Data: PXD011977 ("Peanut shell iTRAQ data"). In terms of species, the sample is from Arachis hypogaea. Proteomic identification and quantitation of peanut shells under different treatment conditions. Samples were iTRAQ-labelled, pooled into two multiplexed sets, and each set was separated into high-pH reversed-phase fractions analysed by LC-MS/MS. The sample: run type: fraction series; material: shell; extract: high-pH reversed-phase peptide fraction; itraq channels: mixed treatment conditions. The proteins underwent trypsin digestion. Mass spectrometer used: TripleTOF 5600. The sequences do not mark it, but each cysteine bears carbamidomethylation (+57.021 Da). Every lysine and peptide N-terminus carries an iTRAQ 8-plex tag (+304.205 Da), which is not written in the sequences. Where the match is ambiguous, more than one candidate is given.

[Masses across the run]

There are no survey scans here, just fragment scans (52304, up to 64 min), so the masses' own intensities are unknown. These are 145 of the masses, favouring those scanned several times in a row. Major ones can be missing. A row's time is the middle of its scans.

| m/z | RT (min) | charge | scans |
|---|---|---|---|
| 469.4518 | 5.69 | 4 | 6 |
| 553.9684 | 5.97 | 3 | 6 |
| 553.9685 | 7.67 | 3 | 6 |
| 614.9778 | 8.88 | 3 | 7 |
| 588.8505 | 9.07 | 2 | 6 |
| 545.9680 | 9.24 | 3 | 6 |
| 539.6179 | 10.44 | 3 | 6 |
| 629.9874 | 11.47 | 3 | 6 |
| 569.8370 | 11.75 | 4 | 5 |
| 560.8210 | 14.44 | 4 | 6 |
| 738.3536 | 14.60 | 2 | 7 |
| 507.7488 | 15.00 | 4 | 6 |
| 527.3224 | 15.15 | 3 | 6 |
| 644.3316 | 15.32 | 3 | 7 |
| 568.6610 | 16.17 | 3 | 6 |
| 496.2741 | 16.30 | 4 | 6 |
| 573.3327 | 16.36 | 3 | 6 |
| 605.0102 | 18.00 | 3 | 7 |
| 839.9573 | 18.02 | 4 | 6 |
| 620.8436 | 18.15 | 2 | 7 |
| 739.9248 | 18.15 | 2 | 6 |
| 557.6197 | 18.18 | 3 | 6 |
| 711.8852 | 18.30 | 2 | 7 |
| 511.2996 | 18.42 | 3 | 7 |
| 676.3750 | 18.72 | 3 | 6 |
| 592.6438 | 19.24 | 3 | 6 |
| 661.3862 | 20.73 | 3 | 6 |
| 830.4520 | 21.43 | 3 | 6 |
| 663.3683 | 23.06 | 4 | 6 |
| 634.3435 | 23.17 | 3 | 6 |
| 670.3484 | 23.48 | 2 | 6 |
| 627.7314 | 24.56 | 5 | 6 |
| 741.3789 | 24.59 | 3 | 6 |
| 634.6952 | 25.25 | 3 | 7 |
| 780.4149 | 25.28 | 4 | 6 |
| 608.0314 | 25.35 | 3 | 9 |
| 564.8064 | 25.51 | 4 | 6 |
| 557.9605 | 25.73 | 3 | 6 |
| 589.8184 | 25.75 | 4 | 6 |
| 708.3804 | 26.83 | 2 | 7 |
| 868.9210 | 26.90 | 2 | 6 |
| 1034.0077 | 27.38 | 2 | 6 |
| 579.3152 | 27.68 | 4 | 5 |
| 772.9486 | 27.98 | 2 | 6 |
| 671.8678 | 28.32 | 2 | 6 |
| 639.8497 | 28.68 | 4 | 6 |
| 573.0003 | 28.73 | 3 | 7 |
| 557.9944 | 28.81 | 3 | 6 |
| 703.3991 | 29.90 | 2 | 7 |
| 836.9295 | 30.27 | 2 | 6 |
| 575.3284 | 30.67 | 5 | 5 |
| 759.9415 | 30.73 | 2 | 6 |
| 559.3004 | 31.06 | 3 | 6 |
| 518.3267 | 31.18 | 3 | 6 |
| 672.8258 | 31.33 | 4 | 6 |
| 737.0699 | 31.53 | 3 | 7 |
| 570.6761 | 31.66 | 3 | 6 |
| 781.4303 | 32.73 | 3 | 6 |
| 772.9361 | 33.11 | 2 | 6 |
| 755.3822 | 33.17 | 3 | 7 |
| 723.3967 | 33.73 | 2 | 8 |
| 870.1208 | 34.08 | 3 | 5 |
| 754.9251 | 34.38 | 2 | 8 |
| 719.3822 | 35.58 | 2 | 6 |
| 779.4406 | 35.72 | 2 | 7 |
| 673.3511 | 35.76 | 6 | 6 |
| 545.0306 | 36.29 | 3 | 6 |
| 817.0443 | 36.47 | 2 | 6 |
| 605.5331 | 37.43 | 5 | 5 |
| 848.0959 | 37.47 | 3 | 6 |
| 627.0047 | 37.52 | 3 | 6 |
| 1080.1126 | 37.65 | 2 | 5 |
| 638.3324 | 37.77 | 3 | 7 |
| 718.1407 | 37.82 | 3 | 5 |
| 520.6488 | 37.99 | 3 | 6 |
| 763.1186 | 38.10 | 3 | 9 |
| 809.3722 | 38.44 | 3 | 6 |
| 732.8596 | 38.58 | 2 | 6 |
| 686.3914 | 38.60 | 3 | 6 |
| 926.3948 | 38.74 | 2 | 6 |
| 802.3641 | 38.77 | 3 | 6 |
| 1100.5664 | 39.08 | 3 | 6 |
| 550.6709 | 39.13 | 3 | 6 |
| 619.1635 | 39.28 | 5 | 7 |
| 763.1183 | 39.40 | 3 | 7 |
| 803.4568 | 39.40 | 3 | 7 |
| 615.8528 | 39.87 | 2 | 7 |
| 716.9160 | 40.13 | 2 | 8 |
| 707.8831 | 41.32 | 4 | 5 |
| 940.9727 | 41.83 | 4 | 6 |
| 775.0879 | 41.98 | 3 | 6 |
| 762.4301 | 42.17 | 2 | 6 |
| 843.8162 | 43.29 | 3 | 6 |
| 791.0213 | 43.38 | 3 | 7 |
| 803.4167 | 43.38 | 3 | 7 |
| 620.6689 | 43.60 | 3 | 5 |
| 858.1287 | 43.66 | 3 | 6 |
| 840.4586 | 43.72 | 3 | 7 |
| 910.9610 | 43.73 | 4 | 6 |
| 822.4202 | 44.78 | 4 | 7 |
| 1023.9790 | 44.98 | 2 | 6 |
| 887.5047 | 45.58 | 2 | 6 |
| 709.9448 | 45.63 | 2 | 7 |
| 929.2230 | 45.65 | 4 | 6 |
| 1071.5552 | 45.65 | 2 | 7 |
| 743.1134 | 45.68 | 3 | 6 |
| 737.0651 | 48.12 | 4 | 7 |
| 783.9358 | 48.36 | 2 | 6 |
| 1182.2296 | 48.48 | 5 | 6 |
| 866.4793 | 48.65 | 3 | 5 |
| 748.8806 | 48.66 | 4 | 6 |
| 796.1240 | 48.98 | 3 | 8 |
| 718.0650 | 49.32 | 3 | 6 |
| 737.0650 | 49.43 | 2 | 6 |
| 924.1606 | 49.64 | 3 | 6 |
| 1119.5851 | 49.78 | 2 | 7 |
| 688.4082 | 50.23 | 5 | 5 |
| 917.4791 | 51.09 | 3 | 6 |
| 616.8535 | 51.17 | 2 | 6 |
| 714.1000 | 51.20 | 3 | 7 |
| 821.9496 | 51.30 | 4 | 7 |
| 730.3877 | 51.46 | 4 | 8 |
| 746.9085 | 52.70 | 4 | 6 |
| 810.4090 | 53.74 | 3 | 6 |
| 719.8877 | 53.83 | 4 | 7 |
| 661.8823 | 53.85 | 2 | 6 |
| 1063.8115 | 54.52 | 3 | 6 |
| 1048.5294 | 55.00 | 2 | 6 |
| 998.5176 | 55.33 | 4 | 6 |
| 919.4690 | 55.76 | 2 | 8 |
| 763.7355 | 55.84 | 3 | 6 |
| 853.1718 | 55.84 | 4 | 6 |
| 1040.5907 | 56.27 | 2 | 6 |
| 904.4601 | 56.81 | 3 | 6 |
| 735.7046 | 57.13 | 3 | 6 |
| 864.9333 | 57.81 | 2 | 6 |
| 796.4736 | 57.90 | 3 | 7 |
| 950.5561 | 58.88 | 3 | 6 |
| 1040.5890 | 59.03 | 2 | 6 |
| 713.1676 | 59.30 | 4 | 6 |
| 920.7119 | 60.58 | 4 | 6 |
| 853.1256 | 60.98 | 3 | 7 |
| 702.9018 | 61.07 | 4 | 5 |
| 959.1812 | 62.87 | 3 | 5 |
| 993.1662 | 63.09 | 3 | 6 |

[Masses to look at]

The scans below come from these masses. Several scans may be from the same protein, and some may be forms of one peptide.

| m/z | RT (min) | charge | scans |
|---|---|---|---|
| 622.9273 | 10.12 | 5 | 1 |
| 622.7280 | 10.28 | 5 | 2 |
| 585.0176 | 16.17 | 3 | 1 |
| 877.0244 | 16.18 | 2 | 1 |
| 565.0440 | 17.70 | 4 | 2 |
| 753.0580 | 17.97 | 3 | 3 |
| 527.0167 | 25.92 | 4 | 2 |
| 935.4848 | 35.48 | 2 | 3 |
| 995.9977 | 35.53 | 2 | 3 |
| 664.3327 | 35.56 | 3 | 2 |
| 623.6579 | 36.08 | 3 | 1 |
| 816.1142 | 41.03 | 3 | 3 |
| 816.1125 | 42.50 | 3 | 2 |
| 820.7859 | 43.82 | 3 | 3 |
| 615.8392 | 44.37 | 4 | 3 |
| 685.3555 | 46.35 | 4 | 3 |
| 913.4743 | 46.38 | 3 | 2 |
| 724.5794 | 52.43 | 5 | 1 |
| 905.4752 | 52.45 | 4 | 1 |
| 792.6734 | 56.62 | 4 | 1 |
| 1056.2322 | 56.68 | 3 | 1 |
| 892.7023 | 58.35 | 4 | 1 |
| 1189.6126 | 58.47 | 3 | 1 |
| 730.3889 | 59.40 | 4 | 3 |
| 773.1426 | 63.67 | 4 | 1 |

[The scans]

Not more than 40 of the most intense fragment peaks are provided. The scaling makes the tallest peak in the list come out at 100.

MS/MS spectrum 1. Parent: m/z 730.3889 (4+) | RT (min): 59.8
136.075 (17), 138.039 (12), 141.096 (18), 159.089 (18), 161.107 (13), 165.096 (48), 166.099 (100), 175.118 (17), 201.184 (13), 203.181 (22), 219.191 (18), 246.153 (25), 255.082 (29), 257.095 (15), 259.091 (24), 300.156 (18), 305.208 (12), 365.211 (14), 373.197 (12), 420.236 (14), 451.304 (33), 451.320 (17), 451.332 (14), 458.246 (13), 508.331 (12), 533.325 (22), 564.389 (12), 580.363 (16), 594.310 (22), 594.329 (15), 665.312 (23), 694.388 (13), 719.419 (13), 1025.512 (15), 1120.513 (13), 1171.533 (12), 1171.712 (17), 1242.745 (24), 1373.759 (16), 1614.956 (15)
Annotated peaks: 175.118 (y1 +R); 1120.513 (y10); 1171.712 (b8); 1242.745 (b9 +A); 1614.956 (b12 +MLQ)
Peptide: RQLVDVVGAMLQIAEAESLEEGTR, 60%
Source protein: Mitogen-activated protein kinase (Ahy_B03g061716, A0A444ZRX3), if the peptide is right

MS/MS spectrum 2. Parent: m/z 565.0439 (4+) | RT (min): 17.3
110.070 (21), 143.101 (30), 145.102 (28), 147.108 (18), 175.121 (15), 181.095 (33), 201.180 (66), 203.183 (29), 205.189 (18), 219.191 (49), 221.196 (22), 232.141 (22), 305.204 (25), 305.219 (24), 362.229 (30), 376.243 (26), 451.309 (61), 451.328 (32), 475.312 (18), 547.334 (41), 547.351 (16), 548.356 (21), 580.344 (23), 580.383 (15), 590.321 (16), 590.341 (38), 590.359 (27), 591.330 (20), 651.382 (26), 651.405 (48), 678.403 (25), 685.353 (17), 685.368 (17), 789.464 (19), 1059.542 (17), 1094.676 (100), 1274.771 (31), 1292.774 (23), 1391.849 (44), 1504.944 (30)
Annotated peaks: 175.121 (y1 +R); 376.243 (b1 +A); 685.353 (b4 +N[Deamidated]GH); 1059.542 (b7 +IFN); 110.070 (immonium H)
Peptide: AN[Deamidated]GHIFNVGNPNNEVTVR, 30%
Source protein: UDP-glucuronate decarboxylase (Ahy_A08g039409, A0A445BW80), if the peptide is right

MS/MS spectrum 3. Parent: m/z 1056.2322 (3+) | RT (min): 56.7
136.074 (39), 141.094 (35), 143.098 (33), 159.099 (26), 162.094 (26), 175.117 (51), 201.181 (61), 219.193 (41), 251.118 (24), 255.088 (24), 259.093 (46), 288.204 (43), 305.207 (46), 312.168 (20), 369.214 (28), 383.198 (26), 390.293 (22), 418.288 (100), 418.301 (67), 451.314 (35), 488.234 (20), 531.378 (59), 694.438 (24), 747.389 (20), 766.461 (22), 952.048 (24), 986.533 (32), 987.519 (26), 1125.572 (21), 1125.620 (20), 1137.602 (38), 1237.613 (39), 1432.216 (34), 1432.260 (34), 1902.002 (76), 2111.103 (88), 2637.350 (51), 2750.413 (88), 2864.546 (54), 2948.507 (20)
Annotated peaks: 175.117 (y1 +R); 986.533 (y8); 1902.002 (y16); 418.301 (b1 +L); 531.378 (b2 +I); 694.438 (b3 +Y); 312.168 (y3-NH3); 1125.572 (y9-NH3); 390.293 (a1); 136.074 (immonium Y)
Peptide: LIYAEGAENGLEFTIVRPFNWIGPR, 90%
Source protein: UDP-glucuronate decarboxylase (Ahy_A08g039409, A0A445BW80)

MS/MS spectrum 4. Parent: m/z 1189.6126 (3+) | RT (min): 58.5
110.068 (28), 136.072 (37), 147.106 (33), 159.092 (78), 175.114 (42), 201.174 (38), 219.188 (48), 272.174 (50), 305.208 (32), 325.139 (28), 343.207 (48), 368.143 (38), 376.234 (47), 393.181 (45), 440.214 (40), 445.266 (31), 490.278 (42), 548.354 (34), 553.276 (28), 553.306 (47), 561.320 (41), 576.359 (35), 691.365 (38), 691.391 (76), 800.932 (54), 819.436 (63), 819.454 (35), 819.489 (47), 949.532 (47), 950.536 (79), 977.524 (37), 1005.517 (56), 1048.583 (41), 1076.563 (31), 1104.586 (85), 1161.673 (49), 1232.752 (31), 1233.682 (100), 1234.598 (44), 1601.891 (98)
Annotated peaks: 272.174 (y2 +PR); 343.207 (y3 +A); 490.278 (y4 +F); 561.320 (y5 +A); 949.532 (y8 +FQL); 1048.583 (y9 +V); 1161.673 (y10 +L); 800.932 (y15++); 576.359 (b3 +ASI); 691.391 (b4 +D); 819.454 (b5 +Q); 1005.517 (b6 +W); 1104.586 (b7 +V); 445.266 (b2-H2O); 440.214 (internal-PPSSA); 159.092 (immonium W)
Peptide: ASIDQWVEAEGQSFNPPSSALVFQLAFAPR, 90%
Source protein: glutathione transferase (GST, C7F8A3)

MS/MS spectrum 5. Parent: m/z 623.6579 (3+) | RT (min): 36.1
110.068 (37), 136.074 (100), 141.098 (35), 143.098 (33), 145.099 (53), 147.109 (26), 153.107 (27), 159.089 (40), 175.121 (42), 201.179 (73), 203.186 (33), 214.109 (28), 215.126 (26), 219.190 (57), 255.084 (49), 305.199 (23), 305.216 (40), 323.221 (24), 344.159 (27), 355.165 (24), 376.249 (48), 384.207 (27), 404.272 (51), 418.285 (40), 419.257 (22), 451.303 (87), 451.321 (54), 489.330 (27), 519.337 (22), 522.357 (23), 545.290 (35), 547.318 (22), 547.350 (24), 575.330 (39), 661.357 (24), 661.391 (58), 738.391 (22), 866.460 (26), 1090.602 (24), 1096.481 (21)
Annotated peaks: 175.121 (y1 +R); 575.330 (y4 +WTL); 738.391 (y5 +Y); 866.460 (y6 +Q); 547.350 (b2 +IE); 661.391 (b3 +N); 519.337 (a2); 136.074 (immonium Y); 159.089 (immonium W); 305.216 (tag ion)
Peptide: IENINDQYWTLR, 90%
Source protein: Glycerol-3-phosphate acyltransferase RAM2 (Ahy_B09g098433, A0A444XR76)

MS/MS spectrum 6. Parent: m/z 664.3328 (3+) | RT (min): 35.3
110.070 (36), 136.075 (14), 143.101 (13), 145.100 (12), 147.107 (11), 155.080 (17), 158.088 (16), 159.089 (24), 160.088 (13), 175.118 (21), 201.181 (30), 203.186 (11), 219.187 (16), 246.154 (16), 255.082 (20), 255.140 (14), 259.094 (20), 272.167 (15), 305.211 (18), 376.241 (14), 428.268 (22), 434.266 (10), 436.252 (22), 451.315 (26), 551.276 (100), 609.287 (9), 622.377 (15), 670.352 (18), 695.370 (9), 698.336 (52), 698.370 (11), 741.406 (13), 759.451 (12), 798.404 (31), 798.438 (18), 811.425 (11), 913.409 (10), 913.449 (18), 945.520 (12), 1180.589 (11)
Annotated peaks: 175.118 (y1 +R); 272.167 (y2 +P); 428.268 (y4 +GV); 798.404 (y8); 913.449 (y9 +D); 1180.589 (y12 +PGI); 436.252 (b1 +M); 551.276 (b2 +D); 698.336 (b3 +F); 811.425 (b4 +I); 158.088 (y1-NH3); 255.140 (y2-NH3); 670.352 (a3); 155.080 (internal-PG); 305.211 (tag ion)
Peptide: MDFIPGIDGPSEGVPR, 90%
Source protein: UDP-glucuronate decarboxylase (Ahy_A08g039409, A0A445BW80)

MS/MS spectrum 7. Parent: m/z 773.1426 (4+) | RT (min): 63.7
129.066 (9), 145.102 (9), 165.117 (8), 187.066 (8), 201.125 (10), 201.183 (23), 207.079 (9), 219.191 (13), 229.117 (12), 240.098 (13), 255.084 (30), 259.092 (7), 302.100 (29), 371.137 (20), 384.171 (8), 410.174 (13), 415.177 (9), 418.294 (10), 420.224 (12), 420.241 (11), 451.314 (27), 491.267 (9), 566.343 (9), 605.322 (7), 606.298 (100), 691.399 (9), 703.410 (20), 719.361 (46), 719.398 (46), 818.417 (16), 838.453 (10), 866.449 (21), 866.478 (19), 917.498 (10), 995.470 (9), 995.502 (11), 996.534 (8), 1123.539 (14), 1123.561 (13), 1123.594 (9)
Annotated peaks: 451.314 (y1 +K); 566.343 (y2 +D); 703.410 (y3 +H); 818.417 (y4 +D); 917.498 (y5 +V); 420.241 (b1 +D); 491.267 (b2 +A); 606.298 (b3 +D); 719.398 (b4 +L); 866.449 (b5 +F); 995.502 (b6 +E); 1123.561 (b7 +Q); 838.453 (a5); 229.117 (internal-DL); 302.100 (internal-GED)
Peptide: DADLFEQIGEDIFFDLVDHDK, 99%
Source protein: Glycerol-3-phosphate acyltransferase RAM2 (Ahy_B09g098433, A0A444XR76)

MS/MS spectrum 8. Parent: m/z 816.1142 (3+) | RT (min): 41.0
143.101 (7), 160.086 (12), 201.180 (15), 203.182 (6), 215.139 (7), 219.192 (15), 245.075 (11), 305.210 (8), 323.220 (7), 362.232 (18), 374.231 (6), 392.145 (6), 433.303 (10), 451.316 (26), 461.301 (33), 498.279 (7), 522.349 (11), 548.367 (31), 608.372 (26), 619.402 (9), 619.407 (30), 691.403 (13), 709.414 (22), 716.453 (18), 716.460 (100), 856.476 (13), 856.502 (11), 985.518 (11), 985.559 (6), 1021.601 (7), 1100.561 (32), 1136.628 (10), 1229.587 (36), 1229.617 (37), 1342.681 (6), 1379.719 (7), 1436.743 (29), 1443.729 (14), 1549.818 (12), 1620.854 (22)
Annotated peaks: 451.316 (y1 +K); 522.349 (y2 +A); 619.407 (y3 +P); 716.460 (y4 +P); 362.232 (b1 +G); 461.301 (b2 +V); 608.372 (b3 +F); 709.414 (b4 +T); 856.476 (b5 +F); 985.518 (b6 +E); 1100.561 (b7 +D); 1229.587 (b8 +E); 1342.681 (b9 +I); 1443.729 (b10 +T); 691.403 (b4-H2O); 433.303 (a2); 215.139 (internal-IT); 245.075 (internal-ED); 392.145 (internal-FED); 305.210 (tag ion)
Peptide: GVFTFEDEITSTVPPAK, 99%
Source protein: a variant or close relative of Bet v I/Major latex protein domain-containing protein (Ahy_B01g055598, A0A445AWT1)

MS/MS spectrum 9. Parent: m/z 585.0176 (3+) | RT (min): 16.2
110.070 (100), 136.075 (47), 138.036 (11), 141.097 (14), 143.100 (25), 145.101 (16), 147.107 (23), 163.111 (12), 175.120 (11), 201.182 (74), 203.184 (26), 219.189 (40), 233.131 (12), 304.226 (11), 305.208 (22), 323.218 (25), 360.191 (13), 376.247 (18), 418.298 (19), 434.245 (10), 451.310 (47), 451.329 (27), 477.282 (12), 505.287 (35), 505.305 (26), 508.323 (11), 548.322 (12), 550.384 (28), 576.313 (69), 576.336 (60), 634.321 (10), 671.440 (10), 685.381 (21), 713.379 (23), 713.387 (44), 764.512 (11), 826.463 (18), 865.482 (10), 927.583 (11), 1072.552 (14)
Annotated peaks: 451.310 (y1 +K); 550.384 (y2 +V); 764.512 (y4 +TI); 927.583 (y5 +Y); 376.247 (b1 +A); 505.287 (b2 +E); 576.336 (b3 +A); 713.387 (b4 +H); 826.463 (b5 +L); 1072.552 (b7-H2O); 548.322 (a3); 110.070 (immonium H); 136.075 (immonium Y); 305.208 (tag ion)
Peptide: AEAHLYTIVK, 99%
Source protein: Glycerol-3-phosphate acyltransferase RAM2 (Ahy_B09g098433, A0A444XR76)

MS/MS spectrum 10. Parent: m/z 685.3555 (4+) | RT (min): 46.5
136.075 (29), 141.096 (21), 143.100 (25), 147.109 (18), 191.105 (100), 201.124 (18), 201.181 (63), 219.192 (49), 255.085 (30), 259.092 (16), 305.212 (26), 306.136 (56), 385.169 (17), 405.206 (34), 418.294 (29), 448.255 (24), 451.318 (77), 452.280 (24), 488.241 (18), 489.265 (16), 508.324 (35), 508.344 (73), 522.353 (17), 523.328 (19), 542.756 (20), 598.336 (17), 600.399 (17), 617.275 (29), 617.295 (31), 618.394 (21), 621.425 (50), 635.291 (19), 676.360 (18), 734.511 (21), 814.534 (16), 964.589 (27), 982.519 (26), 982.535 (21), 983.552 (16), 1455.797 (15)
Annotated peaks: 448.255 (y4); 676.360 (y6 +DI); 452.280 (b1 +F); 523.328 (b2 +A); 136.075 (immonium Y); 305.212 (tag ion)
Peptide: FAFFSLGRPEYLQDSDIVSSR, 60%
Source protein: a variant or close relative of Glycerol-3-phosphate acyltransferase RAM2 (Ahy_B09g098433, A0A444XR76), if the peptide is right

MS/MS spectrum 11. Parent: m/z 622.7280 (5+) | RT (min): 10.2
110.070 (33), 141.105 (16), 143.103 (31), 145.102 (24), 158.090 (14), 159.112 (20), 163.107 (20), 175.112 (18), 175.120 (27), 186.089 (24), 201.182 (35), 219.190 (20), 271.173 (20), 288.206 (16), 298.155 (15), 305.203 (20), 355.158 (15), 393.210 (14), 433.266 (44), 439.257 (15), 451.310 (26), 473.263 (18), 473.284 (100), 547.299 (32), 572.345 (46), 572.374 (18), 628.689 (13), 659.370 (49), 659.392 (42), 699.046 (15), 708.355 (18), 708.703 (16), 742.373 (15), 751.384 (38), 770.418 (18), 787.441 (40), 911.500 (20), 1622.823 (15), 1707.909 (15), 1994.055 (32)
Annotated peaks: 175.120 (y1 +R); 288.206 (y2 +L); 473.284 (y4 +GQ); 572.345 (y5 +V); 659.392 (y6 +S); 787.441 (y7 +Q); 433.266 (b1 +Q); 393.210 (b4++ +NHT); 1994.055 (b14); 751.384 (b16+++ +EE); 158.090 (y1-NH3); 271.173 (y2-NH3); 770.418 (y7-NH3); 186.089 (internal-GQ); 355.158 (internal-PQE); 110.070 (immonium H)
Peptide: QNHTYRPNRPVTPQEEAQSVGQLR, 90%
Source protein: Glycerol-3-phosphate acyltransferase RAM2 (Ahy_B09g098433, A0A444XR76)

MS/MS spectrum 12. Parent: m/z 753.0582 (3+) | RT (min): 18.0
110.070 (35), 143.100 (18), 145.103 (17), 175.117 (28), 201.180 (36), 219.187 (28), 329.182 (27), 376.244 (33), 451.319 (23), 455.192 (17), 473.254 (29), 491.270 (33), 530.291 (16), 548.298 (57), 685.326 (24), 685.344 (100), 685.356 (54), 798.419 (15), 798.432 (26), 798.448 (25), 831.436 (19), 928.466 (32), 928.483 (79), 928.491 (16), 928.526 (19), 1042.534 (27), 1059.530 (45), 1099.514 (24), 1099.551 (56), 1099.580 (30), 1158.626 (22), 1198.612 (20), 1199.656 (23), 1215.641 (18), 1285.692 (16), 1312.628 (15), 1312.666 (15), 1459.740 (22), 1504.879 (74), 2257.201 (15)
Annotated peaks: 175.117 (y1 +R); 831.436 (y7); 928.483 (y8 +P); 1042.534 (y9 +N); 1099.551 (y10 +G); 1198.612 (y11 +V); 1312.666 (y12 +N); 1459.740 (y13 +F); 376.244 (b1 +A); 491.270 (b2 +N[Deamidated]); 548.298 (b3 +G); 685.356 (b4 +H); 798.448 (b5 +I); 473.254 (b6++ +F); 1158.626 (b8 +NV); 1215.641 (b9 +G); 530.291 (b3-H2O); 455.192 (internal-PNNE); 110.070 (immonium H)
Peptide: AN[Deamidated]GHIFNVGNPNNEVTVR, 99%
Source protein: UDP-glucuronate decarboxylase (Ahy_A08g039409, A0A445BW80)

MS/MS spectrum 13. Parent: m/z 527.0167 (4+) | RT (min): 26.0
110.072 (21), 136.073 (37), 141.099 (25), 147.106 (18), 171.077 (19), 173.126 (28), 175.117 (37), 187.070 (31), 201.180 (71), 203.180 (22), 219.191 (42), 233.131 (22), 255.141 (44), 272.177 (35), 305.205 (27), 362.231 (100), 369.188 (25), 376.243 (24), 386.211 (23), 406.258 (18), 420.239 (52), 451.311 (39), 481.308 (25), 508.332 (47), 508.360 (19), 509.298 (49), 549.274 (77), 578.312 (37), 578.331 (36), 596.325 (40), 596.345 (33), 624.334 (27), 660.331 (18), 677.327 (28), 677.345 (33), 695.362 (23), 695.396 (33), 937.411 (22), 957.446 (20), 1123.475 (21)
Annotated peaks: 175.117 (y1 +R); 386.211 (y3 +NP); 549.274 (y4 +Y); 677.327 (y5 +Q); 937.411 (y7 +EM); 1123.475 (y9 +GE); 362.231 (b1 +G); 509.298 (b2 +F); 596.325 (b3 +S); 695.396 (b4 +V); 255.141 (y2-NH3); 369.188 (y3-NH3); 481.308 (a2); 187.070 (internal-GE); 136.073 (immonium Y)
Peptide: GFSVSTVGEEMQYNPR, 90%
Source protein: persulfide dioxygenase (Ahy_A07g037014, A0A445CHM7)

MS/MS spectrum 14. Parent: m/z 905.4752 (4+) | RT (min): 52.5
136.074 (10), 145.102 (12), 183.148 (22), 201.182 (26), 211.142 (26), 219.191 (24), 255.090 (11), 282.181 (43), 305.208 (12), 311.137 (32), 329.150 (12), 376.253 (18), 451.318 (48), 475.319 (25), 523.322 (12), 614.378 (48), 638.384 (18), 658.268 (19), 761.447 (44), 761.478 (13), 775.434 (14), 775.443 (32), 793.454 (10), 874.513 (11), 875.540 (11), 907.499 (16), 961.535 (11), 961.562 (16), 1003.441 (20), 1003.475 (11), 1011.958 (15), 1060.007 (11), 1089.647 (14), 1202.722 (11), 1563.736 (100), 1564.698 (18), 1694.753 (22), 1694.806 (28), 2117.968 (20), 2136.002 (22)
Annotated peaks: 451.318 (y1 +K); 614.378 (y2 +Y); 761.447 (y3 +F); 961.562 (y5 +SL); 1202.722 (y7 +LQ); 376.253 (b1 +A); 475.319 (b2 +V); 638.384 (b3 +Y); 775.443 (b4 +H); 1563.736 (b11); 1694.806 (b12 +M); 1011.958 (b16++); 2136.002 (b17 +I); 1003.441 (b16-NH3++); 2117.968 (b17-H2O); 1060.007 (b17-NH3++); 183.148 (internal-IP-CO); 211.142 (internal-IP); 282.181 (internal-PLA); 311.137 (internal-FY); 523.322 (internal-PLALQ); 658.268 (internal-PTTEND); 136.074 (immonium Y)
Peptide: AVYHMPTTENDMPSGSIPLALQSLFYK, 99%
Source protein: Glycerol-3-phosphate acyltransferase RAM2 (Ahy_B09g098433, A0A444XR76)

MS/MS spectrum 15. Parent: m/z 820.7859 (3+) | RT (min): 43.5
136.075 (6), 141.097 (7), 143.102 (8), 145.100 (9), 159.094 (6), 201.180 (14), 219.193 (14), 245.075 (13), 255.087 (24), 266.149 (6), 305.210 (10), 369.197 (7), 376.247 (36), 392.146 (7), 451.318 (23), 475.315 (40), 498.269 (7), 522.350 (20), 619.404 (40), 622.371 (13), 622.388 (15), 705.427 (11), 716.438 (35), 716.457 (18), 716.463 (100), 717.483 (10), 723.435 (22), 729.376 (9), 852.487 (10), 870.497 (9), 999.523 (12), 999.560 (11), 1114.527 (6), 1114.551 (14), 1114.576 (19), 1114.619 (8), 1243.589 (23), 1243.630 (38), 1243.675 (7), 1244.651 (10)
Annotated peaks: 451.318 (y1 +K); 522.350 (y2 +A); 619.404 (y3 +P); 716.463 (y4 +P); 376.247 (b1 +A); 475.315 (b2 +V); 622.388 (b3 +F); 723.435 (b4 +T); 870.497 (b5 +F); 999.560 (b6 +E); 1114.576 (b7 +D); 1243.630 (b8 +E); 705.427 (b4-H2O); 852.487 (b5-H2O); 245.075 (internal-ED); 266.149 (internal-PPA); 392.146 (internal-FED); 305.210 (tag ion)
Peptide: AVFTFEDEITSTVPPAK, 99%
Source protein: Bet v I/Major latex protein domain-containing protein (Ahy_B01g055598, A0A445AWT1)

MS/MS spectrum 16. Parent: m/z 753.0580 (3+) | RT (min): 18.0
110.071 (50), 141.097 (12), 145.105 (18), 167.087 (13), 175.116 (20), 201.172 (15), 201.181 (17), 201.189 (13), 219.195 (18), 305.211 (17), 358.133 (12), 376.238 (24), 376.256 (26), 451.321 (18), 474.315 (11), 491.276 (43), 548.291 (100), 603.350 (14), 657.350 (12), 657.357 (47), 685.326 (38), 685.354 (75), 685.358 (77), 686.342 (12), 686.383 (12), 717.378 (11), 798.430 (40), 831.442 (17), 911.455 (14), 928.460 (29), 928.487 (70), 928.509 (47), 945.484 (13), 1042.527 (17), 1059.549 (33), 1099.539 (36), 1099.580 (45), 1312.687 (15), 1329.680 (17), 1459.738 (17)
Same precursor as scan 12 and at about the same time. The peaks in common include that scan's b4, b5, y1, y7, y8, y9, y10 and y13.
Annotated peaks: 175.116 (y1 +R); 603.350 (y5); 717.378 (y6 +N); 831.442 (y7 +N); 928.487 (y8 +P); 1042.527 (y9 +N); 1099.539 (y10 +G); 1459.738 (y13 +FNV); 376.256 (b1 +A); 491.276 (b2 +N[Deamidated]); 548.291 (b3 +G); 685.358 (b4 +H); 798.430 (b5 +I); 1059.549 (b7 +FN); 1329.680 (b10 +VGN); 911.455 (y8-NH3); 657.357 (a4); 358.133 (internal-NNE); 110.071 (immonium H); 305.211 (tag ion)
Peptide: AN[Deamidated]GHIFNVGNPNNEVTVR, 99%
Source protein: UDP-glucuronate decarboxylase (Ahy_A08g039409, A0A445BW80)

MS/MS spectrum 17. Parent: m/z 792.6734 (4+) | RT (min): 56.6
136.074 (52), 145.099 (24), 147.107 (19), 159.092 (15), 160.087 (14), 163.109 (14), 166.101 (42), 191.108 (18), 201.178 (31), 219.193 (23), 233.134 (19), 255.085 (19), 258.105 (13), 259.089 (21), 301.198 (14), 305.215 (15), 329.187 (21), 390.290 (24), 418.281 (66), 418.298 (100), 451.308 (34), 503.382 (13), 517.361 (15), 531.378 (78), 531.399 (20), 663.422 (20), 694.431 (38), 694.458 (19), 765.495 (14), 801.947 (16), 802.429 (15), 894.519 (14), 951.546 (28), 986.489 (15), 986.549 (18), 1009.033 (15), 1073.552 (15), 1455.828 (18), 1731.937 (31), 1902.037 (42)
Against scan 3, this peptide measures about 0.99 Da heavier. Recurring here: scan 3's b1, b2, b3 and y16.
Annotated peaks: 329.187 (y3 +GPR); 1455.828 (y12); 801.947 (y13++ +F); 1731.937 (y14 +E); 1902.037 (y16 +GL); 1009.033 (y17++ +N[Deamidated]); 1073.552 (y18++ +E); 418.298 (b1 +L); 531.378 (b2 +I); 694.431 (b3 +Y); 765.495 (b4 +A); 894.519 (b5 +E); 951.546 (b6 +G); 503.382 (a2); 136.074 (immonium Y); 159.092 (immonium W); 305.215 (tag ion)
Peptide: LIYAEGAEN[Deamidated]GLEFTIVRPFNWIGPR, 95%
Source protein: UDP-glucuronate decarboxylase (Ahy_A08g039409, A0A445BW80)

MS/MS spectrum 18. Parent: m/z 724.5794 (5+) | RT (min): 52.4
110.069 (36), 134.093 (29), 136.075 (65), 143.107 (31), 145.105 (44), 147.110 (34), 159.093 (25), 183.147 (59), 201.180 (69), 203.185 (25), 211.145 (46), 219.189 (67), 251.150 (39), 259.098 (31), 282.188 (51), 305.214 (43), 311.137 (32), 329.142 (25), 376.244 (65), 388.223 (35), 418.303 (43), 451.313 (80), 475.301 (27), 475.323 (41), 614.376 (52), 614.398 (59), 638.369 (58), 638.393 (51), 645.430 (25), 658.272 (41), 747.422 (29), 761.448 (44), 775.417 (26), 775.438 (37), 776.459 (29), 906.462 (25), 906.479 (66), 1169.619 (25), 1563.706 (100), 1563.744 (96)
The same neutral mass as scan 14, at another charge and at about the same time. Shared peaks include that scan's b1, b2, b3, b4, b11, y1, y2 and y3.
Annotated peaks: 451.313 (y1 +K); 614.376 (y2 +Y); 761.448 (y3 +F); 376.244 (b1 +A); 475.323 (b2 +V); 638.393 (b3 +Y); 775.438 (b4 +H); 388.223 (b4++); 906.479 (b5 +M); 1563.744 (b11); 329.142 (internal-PSGS); 110.069 (immonium H); 136.075 (immonium Y); 305.214 (tag ion)
Peptide: AVYHMPTTENDMPSGSIPLALQSLFYK, 90%
Source protein: Glycerol-3-phosphate acyltransferase RAM2 (Ahy_B09g098433, A0A444XR76)

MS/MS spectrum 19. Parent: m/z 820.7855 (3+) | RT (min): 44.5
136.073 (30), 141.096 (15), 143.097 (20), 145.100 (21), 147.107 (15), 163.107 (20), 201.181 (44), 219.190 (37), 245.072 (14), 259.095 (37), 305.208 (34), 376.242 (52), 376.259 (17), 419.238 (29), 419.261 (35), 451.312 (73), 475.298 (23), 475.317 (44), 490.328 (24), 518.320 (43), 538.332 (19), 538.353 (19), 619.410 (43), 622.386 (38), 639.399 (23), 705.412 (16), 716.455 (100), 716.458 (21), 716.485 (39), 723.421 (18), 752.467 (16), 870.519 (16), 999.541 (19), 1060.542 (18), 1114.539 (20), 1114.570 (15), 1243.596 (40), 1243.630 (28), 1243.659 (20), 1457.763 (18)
The same precursor as scan 15. The peaks in common include that scan's b3, b4, b6, b7, b8, y1, y3 and y4.
Annotated peaks: 451.312 (y1 +K); 619.410 (y3 +PA); 716.458 (y4 +P); 475.317 (b2 +AV); 622.386 (b3 +F); 723.421 (b4 +T); 870.519 (b5 +F); 999.541 (b6 +E); 1114.570 (b7 +D); 1243.630 (b8 +E); 1457.763 (b10 +IT); 705.412 (b4-H2O)
Peptide: AVFTFEDEITSTVPPAK, 99%
Source protein: Bet v I/Major latex protein domain-containing protein (Ahy_B01g055598, A0A445AWT1)

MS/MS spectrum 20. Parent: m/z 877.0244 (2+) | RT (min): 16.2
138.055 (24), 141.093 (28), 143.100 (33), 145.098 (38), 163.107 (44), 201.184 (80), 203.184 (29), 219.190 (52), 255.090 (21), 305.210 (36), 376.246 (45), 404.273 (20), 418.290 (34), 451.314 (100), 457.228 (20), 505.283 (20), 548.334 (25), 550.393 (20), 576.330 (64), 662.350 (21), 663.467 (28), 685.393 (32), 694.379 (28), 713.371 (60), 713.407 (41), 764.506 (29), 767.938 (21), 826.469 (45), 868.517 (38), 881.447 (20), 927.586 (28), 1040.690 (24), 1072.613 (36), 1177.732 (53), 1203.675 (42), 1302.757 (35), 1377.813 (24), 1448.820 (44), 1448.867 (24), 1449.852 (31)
Same neutral mass as scan 9, at another charge and at about the same time. The peaks in common include that scan's b1, b2, b3, b5, y1, y2, y4 and y5.
Annotated peaks: 451.314 (y1 +K); 550.393 (y2 +V); 663.467 (y3 +I); 764.506 (y4 +T); 927.586 (y5 +Y); 1177.732 (y7 +HL); 1377.813 (y9 +EA); 376.246 (b1 +A); 505.283 (b2 +E); 576.330 (b3 +A); 826.469 (b5 +HL); 1203.675 (b8 +YTI); 1302.757 (b9 +V); 548.334 (a3); 868.517 (prec-NH3++)
Peptide: AEAHLYTIVK, 99%
Source protein: Glycerol-3-phosphate acyltransferase RAM2 (Ahy_B09g098433, A0A444XR76)

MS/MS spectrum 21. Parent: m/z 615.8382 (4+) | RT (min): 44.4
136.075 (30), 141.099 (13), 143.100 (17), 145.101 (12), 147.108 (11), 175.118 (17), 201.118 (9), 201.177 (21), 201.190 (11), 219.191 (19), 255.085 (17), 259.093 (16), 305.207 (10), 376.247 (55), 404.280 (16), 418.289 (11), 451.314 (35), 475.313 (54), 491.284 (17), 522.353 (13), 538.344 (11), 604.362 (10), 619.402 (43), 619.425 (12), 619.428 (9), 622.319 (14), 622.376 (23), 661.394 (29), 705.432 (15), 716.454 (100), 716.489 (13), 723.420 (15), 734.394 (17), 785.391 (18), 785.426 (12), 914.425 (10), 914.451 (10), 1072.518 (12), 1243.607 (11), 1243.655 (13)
The same neutral mass as scan 19, at another charge and at about the same time. Shared peaks include that scan's b2, b3, b4, b8, y1, y3 and y4.
Annotated peaks: 451.314 (y1 +K); 522.353 (y2 +A); 619.402 (y3 +P); 716.454 (y4 +P); 376.247 (b1 +A); 475.313 (b2 +V); 622.376 (b3 +F); 723.420 (b4 +T); 1243.607 (b8); 604.362 (b3-H2O)
Peptide: AVFTFEDEITSTVPPAK, 99%
Source protein: Bet v I/Major latex protein domain-containing protein (Ahy_B01g055598, A0A445AWT1)

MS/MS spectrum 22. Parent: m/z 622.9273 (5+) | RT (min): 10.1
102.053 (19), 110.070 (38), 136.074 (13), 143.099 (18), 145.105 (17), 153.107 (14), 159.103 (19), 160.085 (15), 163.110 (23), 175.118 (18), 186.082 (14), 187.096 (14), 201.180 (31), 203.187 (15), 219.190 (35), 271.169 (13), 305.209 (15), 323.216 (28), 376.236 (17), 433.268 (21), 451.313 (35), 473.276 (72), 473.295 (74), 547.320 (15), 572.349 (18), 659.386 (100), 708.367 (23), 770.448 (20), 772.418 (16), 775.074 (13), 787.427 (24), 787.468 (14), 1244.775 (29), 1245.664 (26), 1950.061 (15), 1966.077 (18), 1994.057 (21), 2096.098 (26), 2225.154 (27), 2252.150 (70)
Annotated peaks: 175.118 (y1 +R); 473.276 (y4 +GQL); 572.349 (y5 +V); 659.386 (y6 +S); 787.427 (y7 +Q); 433.268 (b1 +Q); 547.320 (b2 +N); 1994.057 (b14); 708.367 (b15+++ +E); 2252.150 (b16 +E); 775.074 (b17+++ +A); 102.053 (immonium E); 110.070 (immonium H); 136.074 (immonium Y); 305.209 (tag ion)
Peptide: QNHTYRPNRPVTPQEEAQSVGQLR as its M+1 isotope, 70%; or QNHTYRPN[Deamidated]RPVTPQEEAQSVGQLR, 10%
Either deamidation, or the instrument picked a heavier isotope.
Source protein: Glycerol-3-phosphate acyltransferase RAM2 (Ahy_B09g098433, A0A444XR76)

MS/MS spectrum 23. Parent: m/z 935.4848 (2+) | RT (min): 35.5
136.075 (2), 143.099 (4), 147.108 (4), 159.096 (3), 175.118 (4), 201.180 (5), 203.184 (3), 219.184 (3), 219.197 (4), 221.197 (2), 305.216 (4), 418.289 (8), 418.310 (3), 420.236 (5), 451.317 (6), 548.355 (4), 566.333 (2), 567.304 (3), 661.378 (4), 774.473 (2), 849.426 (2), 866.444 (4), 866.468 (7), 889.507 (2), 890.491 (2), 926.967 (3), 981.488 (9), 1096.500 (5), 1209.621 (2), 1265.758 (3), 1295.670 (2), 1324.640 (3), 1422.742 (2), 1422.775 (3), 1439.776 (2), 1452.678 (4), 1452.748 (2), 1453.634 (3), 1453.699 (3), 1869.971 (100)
Relative to scan 5, the neutral mass is about 1.00 Da heavier. The peaks in common include scan 5's b3, y1 and y6.
Annotated peaks: 175.118 (y1 +R); 866.444 (y6); 981.488 (y7 +D); 1096.500 (y8 +N[Deamidated]); 1452.678 (y11 +ENI); 418.289 (b1 +I); 661.378 (b3 +EN); 774.473 (b4 +I); 889.507 (b5 +N[Deamidated]); 849.426 (y6-NH3); 926.967 (prec-NH3++); 136.075 (immonium Y)
Peptide: IENIN[Deamidated]DQYWTLR, 98%
Source protein: Glycerol-3-phosphate acyltransferase RAM2 (Ahy_B09g098433, A0A444XR76)

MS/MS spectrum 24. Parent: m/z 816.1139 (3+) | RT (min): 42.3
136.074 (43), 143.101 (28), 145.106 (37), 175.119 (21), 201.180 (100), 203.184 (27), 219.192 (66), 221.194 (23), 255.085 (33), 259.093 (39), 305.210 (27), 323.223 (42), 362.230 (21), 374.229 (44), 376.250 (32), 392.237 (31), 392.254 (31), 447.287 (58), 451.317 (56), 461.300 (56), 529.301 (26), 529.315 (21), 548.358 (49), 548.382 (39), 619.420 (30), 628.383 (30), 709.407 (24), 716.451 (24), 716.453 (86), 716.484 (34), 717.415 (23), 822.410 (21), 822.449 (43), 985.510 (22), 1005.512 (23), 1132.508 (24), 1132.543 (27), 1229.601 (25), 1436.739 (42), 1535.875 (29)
The same precursor as scan 8. Recurring here: scan 8's b1, b2, b4, b8, y1, y3 and y4.
Annotated peaks: 451.317 (y1 +K); 619.420 (y3 +PA); 716.453 (y4 +P); 362.230 (b1 +G); 461.300 (b2 +V); 709.407 (b4 +FT); 1229.601 (b8); 305.210 (tag ion)
Peptide: GVFTFEDEITSTVPPAK, 90%
Source protein: a variant or close relative of Bet v I/Major latex protein domain-containing protein (Ahy_B01g055598, A0A445AWT1)

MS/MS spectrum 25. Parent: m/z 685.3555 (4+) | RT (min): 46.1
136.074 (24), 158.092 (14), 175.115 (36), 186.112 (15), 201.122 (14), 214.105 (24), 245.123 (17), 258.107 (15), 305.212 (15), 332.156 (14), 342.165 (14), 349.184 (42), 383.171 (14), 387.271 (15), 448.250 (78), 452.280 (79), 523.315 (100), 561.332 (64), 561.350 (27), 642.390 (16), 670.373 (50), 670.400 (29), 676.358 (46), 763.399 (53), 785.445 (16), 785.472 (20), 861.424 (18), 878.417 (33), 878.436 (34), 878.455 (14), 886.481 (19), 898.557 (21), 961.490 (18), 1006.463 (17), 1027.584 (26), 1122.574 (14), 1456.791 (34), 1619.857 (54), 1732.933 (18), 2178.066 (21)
Annotated peaks: 349.184 (y3 +SSR); 448.250 (y4 +V); 561.332 (y5 +I); 676.358 (y6 +D); 763.399 (y7 +S); 878.417 (y8 +D); 1006.463 (y9 +Q); 861.424 (y15++); 961.490 (y17++ +SL); 452.280 (b1 +F); 523.315 (b2 +A); 670.373 (b3 +F); 1456.791 (b10); 1619.857 (b11 +Y); 1732.933 (b12 +L); 2178.066 (b16); 158.092 (y1-NH3); 245.123 (y2-NH3); 332.156 (y3-NH3); 886.481 (b5-H2O); 642.390 (a3); 201.122 (internal-SL); 136.074 (immonium Y); 305.212 (tag ion)
Peptide: FAFFSLGRPEYLQDSDIVSSR, 99%
Source protein: a variant or close relative of Glycerol-3-phosphate acyltransferase RAM2 (Ahy_B09g098433, A0A444XR76)

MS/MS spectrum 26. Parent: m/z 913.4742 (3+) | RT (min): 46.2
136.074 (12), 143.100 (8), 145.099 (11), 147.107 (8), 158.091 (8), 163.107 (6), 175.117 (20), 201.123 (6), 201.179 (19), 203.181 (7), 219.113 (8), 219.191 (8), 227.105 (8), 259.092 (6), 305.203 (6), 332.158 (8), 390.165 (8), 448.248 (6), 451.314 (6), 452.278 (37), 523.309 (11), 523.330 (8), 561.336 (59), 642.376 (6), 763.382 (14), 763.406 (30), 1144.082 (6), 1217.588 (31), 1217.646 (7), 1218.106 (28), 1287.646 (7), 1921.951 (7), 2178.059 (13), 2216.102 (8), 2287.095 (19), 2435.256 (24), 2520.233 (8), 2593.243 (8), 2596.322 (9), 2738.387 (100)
The same neutral mass as scan 25, at another charge and at about the same time. Recurring here: that scan's b1, b2, b16, y4, y5 and y7.
Annotated peaks: 175.117 (y1 +R); 448.248 (y4 +VSS); 561.336 (y5 +I); 763.406 (y7 +SD); 1921.951 (y17); 2216.102 (y19 +FF); 2287.095 (y20 +A); 1144.082 (y20++); 452.278 (b1 +F); 523.309 (b2 +A); 2178.059 (b16); 158.091 (y1-NH3); 332.158 (y3-NH3); 642.376 (a3); 2738.387 (prec); 390.165 (internal-PEY); 136.074 (immonium Y)
Peptide: FAFFSLGRPEYLQDSDIVSSR, 90%
Source protein: a variant or close relative of Glycerol-3-phosphate acyltransferase RAM2 (Ahy_B09g098433, A0A444XR76)

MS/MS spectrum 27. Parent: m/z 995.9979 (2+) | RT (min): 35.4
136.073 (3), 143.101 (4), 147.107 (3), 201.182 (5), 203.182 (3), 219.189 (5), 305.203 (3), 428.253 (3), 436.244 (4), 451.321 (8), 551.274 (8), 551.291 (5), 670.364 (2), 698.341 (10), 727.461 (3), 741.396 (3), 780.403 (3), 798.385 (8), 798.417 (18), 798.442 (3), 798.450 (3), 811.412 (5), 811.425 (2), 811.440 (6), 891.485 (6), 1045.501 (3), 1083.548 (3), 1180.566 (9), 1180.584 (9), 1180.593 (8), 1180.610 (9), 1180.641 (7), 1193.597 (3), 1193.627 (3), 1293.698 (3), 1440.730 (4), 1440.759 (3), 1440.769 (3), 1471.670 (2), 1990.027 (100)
The same neutral mass as scan 6, at another charge and at about the same time. The peaks in common include scan 6's b2, b3, b4, y8 and y12.
Annotated peaks: 428.253 (y4); 741.396 (y7 +PSE); 798.417 (y8 +G); 1083.548 (y11 +GID); 1180.593 (y12 +P); 1293.698 (y13 +I); 1440.759 (y14 +F); 551.274 (b2 +MD); 698.341 (b3 +F); 811.425 (b4 +I); 1193.627 (b8); 780.403 (y8-H2O); 670.364 (a3)
Peptide: MDFIPGIDGPSEGVPR, 90%
Source protein: UDP-glucuronate decarboxylase (Ahy_A08g039409, A0A445BW80)

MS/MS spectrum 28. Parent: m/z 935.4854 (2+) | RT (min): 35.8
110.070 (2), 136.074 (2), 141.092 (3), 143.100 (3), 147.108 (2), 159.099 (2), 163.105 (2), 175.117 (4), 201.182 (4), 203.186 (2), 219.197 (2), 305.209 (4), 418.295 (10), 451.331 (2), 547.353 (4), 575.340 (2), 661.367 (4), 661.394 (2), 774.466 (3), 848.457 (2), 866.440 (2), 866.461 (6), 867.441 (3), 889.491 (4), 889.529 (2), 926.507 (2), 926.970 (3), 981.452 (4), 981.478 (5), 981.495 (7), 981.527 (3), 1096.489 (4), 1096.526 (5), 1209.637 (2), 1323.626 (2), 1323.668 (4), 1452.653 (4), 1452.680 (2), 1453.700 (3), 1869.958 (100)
Same precursor as scan 23 and at about the same time. Shared peaks include that scan's b3, b4, b5, y1, y6, y7, y8 and y11.
Annotated peaks: 175.117 (y1 +R); 575.340 (y4 +WTL); 866.461 (y6 +QY); 981.478 (y7 +D); 1096.489 (y8 +N[Deamidated]); 1323.626 (y10 +NI); 1452.680 (y11 +E); 418.295 (b1 +I); 661.394 (b3 +EN); 774.466 (b4 +I); 889.491 (b5 +N[Deamidated]); 848.457 (y6-H2O); 926.970 (prec-NH3++); 1869.958 (prec); 136.074 (immonium Y)
Peptide: IENIN[Deamidated]DQYWTLR, 99%
Source protein: Glycerol-3-phosphate acyltransferase RAM2 (Ahy_B09g098433, A0A444XR76)

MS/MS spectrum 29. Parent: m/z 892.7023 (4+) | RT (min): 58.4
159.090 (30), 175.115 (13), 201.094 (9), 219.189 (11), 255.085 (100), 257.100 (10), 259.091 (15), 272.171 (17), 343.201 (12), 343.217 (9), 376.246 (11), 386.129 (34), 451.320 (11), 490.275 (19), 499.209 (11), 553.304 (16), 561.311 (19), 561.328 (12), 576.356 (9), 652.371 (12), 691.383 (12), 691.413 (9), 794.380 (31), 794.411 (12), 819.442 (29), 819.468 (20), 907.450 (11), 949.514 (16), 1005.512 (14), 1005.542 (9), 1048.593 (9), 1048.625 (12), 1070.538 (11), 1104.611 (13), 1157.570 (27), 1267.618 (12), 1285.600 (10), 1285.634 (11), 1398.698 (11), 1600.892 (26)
Relative to scan 4, this peptide measures about 0.96 Da heavier. The peaks in common include scan 4's b5, b7, y2, y3, y4, y5, y8 and y9.
Annotated peaks: 175.115 (y1 +R); 272.171 (y2 +P); 343.201 (y3 +A); 490.275 (y4 +F); 561.311 (y5 +A); 949.514 (y8 +FQL); 1048.593 (y9 +V); 1600.892 (y15); 376.246 (b1 +A); 576.356 (b3 +SI); 691.383 (b4 +D); 819.442 (b5 +Q); 1005.542 (b6 +W); 1104.611 (b7 +V); 159.090 (immonium W)
Peptide: ASIDQWVEAEGQSFN[Deamidated]PPSSALVFQLAFAPR, 60%; or ASIDQWVEAEGQSFNPPSSALVFQLAFAPR as its M+1 isotope, 20%; or ASIDQWVEAEGQ[Deamidated]SFNPPSSALVFQLAFAPR, 10%
Either deamidation, or the instrument picked a heavier isotope.
Source protein: glutathione transferase (GST, C7F8A3)

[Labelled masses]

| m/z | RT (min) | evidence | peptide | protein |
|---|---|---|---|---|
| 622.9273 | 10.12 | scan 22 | QNHTYRPNRPVTPQEEAQSVGQLR as its M+1 isotope (uncertain) | Glycerol-3-phosphate acyltransferase RAM2 (A0A444XR76) |
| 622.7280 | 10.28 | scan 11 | QNHTYRPNRPVTPQEEAQSVGQLR | Glycerol-3-phosphate acyltransferase RAM2 (A0A444XR76) |
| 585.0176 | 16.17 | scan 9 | AEAHLYTIVK | Glycerol-3-phosphate acyltransferase RAM2 (A0A444XR76) |
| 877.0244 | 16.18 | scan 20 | AEAHLYTIVK | Glycerol-3-phosphate acyltransferase RAM2 (A0A444XR76) |
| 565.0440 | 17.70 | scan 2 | AN[Deamidated]GHIFNVGNPNNEVTVR (only a guess) | UDP-glucuronate decarboxylase (A0A445BW80), if the peptide is right |
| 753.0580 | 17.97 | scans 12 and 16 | AN[Deamidated]GHIFNVGNPNNEVTVR | UDP-glucuronate decarboxylase (A0A445BW80) |
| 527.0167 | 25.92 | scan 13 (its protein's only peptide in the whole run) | GFSVSTVGEEMQYNPR | persulfide dioxygenase (A0A445CHM7) (rests on one peptide) |
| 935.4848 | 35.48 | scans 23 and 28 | IENIN[Deamidated]DQYWTLR | Glycerol-3-phosphate acyltransferase RAM2 (A0A444XR76) |
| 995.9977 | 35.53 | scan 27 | MDFIPGIDGPSEGVPR | UDP-glucuronate decarboxylase (A0A445BW80) |
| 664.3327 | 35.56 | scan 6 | MDFIPGIDGPSEGVPR | UDP-glucuronate decarboxylase (A0A445BW80) |
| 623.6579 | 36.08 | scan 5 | IENINDQYWTLR | Glycerol-3-phosphate acyltransferase RAM2 (A0A444XR76) |
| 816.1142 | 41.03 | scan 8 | GVFTFEDEITSTVPPAK | a variant or close relative of Bet v I/Major latex protein domain-containing protein (A0A445AWT1) |
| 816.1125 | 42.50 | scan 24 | GVFTFEDEITSTVPPAK | a variant or close relative of Bet v I/Major latex protein domain-containing protein (A0A445AWT1) |
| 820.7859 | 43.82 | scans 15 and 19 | AVFTFEDEITSTVPPAK | Bet v I/Major latex protein domain-containing protein (A0A445AWT1) |
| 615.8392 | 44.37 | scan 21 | AVFTFEDEITSTVPPAK | Bet v I/Major latex protein domain-containing protein (A0A445AWT1) |
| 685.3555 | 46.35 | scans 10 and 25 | FAFFSLGRPEYLQDSDIVSSR | a variant or close relative of Glycerol-3-phosphate acyltransferase RAM2 (A0A444XR76) |
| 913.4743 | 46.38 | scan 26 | FAFFSLGRPEYLQDSDIVSSR | a variant or close relative of Glycerol-3-phosphate acyltransferase RAM2 (A0A444XR76) |
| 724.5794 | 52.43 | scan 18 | AVYHMPTTENDMPSGSIPLALQSLFYK | Glycerol-3-phosphate acyltransferase RAM2 (A0A444XR76) |
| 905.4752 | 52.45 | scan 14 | AVYHMPTTENDMPSGSIPLALQSLFYK | Glycerol-3-phosphate acyltransferase RAM2 (A0A444XR76) |
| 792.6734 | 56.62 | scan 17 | LIYAEGAEN[Deamidated]GLEFTIVRPFNWIGPR | UDP-glucuronate decarboxylase (A0A445BW80) |
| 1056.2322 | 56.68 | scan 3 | LIYAEGAENGLEFTIVRPFNWIGPR | UDP-glucuronate decarboxylase (A0A445BW80) |
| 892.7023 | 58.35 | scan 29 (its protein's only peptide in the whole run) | ASIDQWVEAEGQSFN[Deamidated]PPSSALVFQLAFAPR (uncertain) | GST (rests on one peptide) |
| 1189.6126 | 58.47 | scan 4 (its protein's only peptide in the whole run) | ASIDQWVEAEGQSFNPPSSALVFQLAFAPR | GST (rests on one peptide) |
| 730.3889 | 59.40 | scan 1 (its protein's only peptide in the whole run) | RQLVDVVGAMLQIAEAESLEEGTR (uncertain) | Mitogen-activated protein kinase (A0A444ZRX3), if the peptide is right (rests on one peptide) |
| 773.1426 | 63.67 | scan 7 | DADLFEQIGEDIFFDLVDHDK | Glycerol-3-phosphate acyltransferase RAM2 (A0A444XR76) |

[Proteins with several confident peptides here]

- Scans 3, 6, 12, 16, 17 and 27: 3 peptides of UDP-glucuronate decarboxylase (Ahy_A08g039409, A0A445BW80). These scans cover residues 193-233 and 280-297 of its 394 residues. Scan 2 may belong here too.
- Scans 5, 7, 9, 11, 14, 18, 20, 22, 23, 25, 26 and 28: 6 peptides of Glycerol-3-phosphate acyltransferase RAM2 (Ahy_B09g098433, A0A444XR76) or of its close relatives. Scan 10 may belong here too.
- Scans 8, 15, 19, 21 and 24: 2 peptides of Bet v I/Major latex protein domain-containing protein (Ahy_B01g055598, A0A445AWT1) or of its close relatives.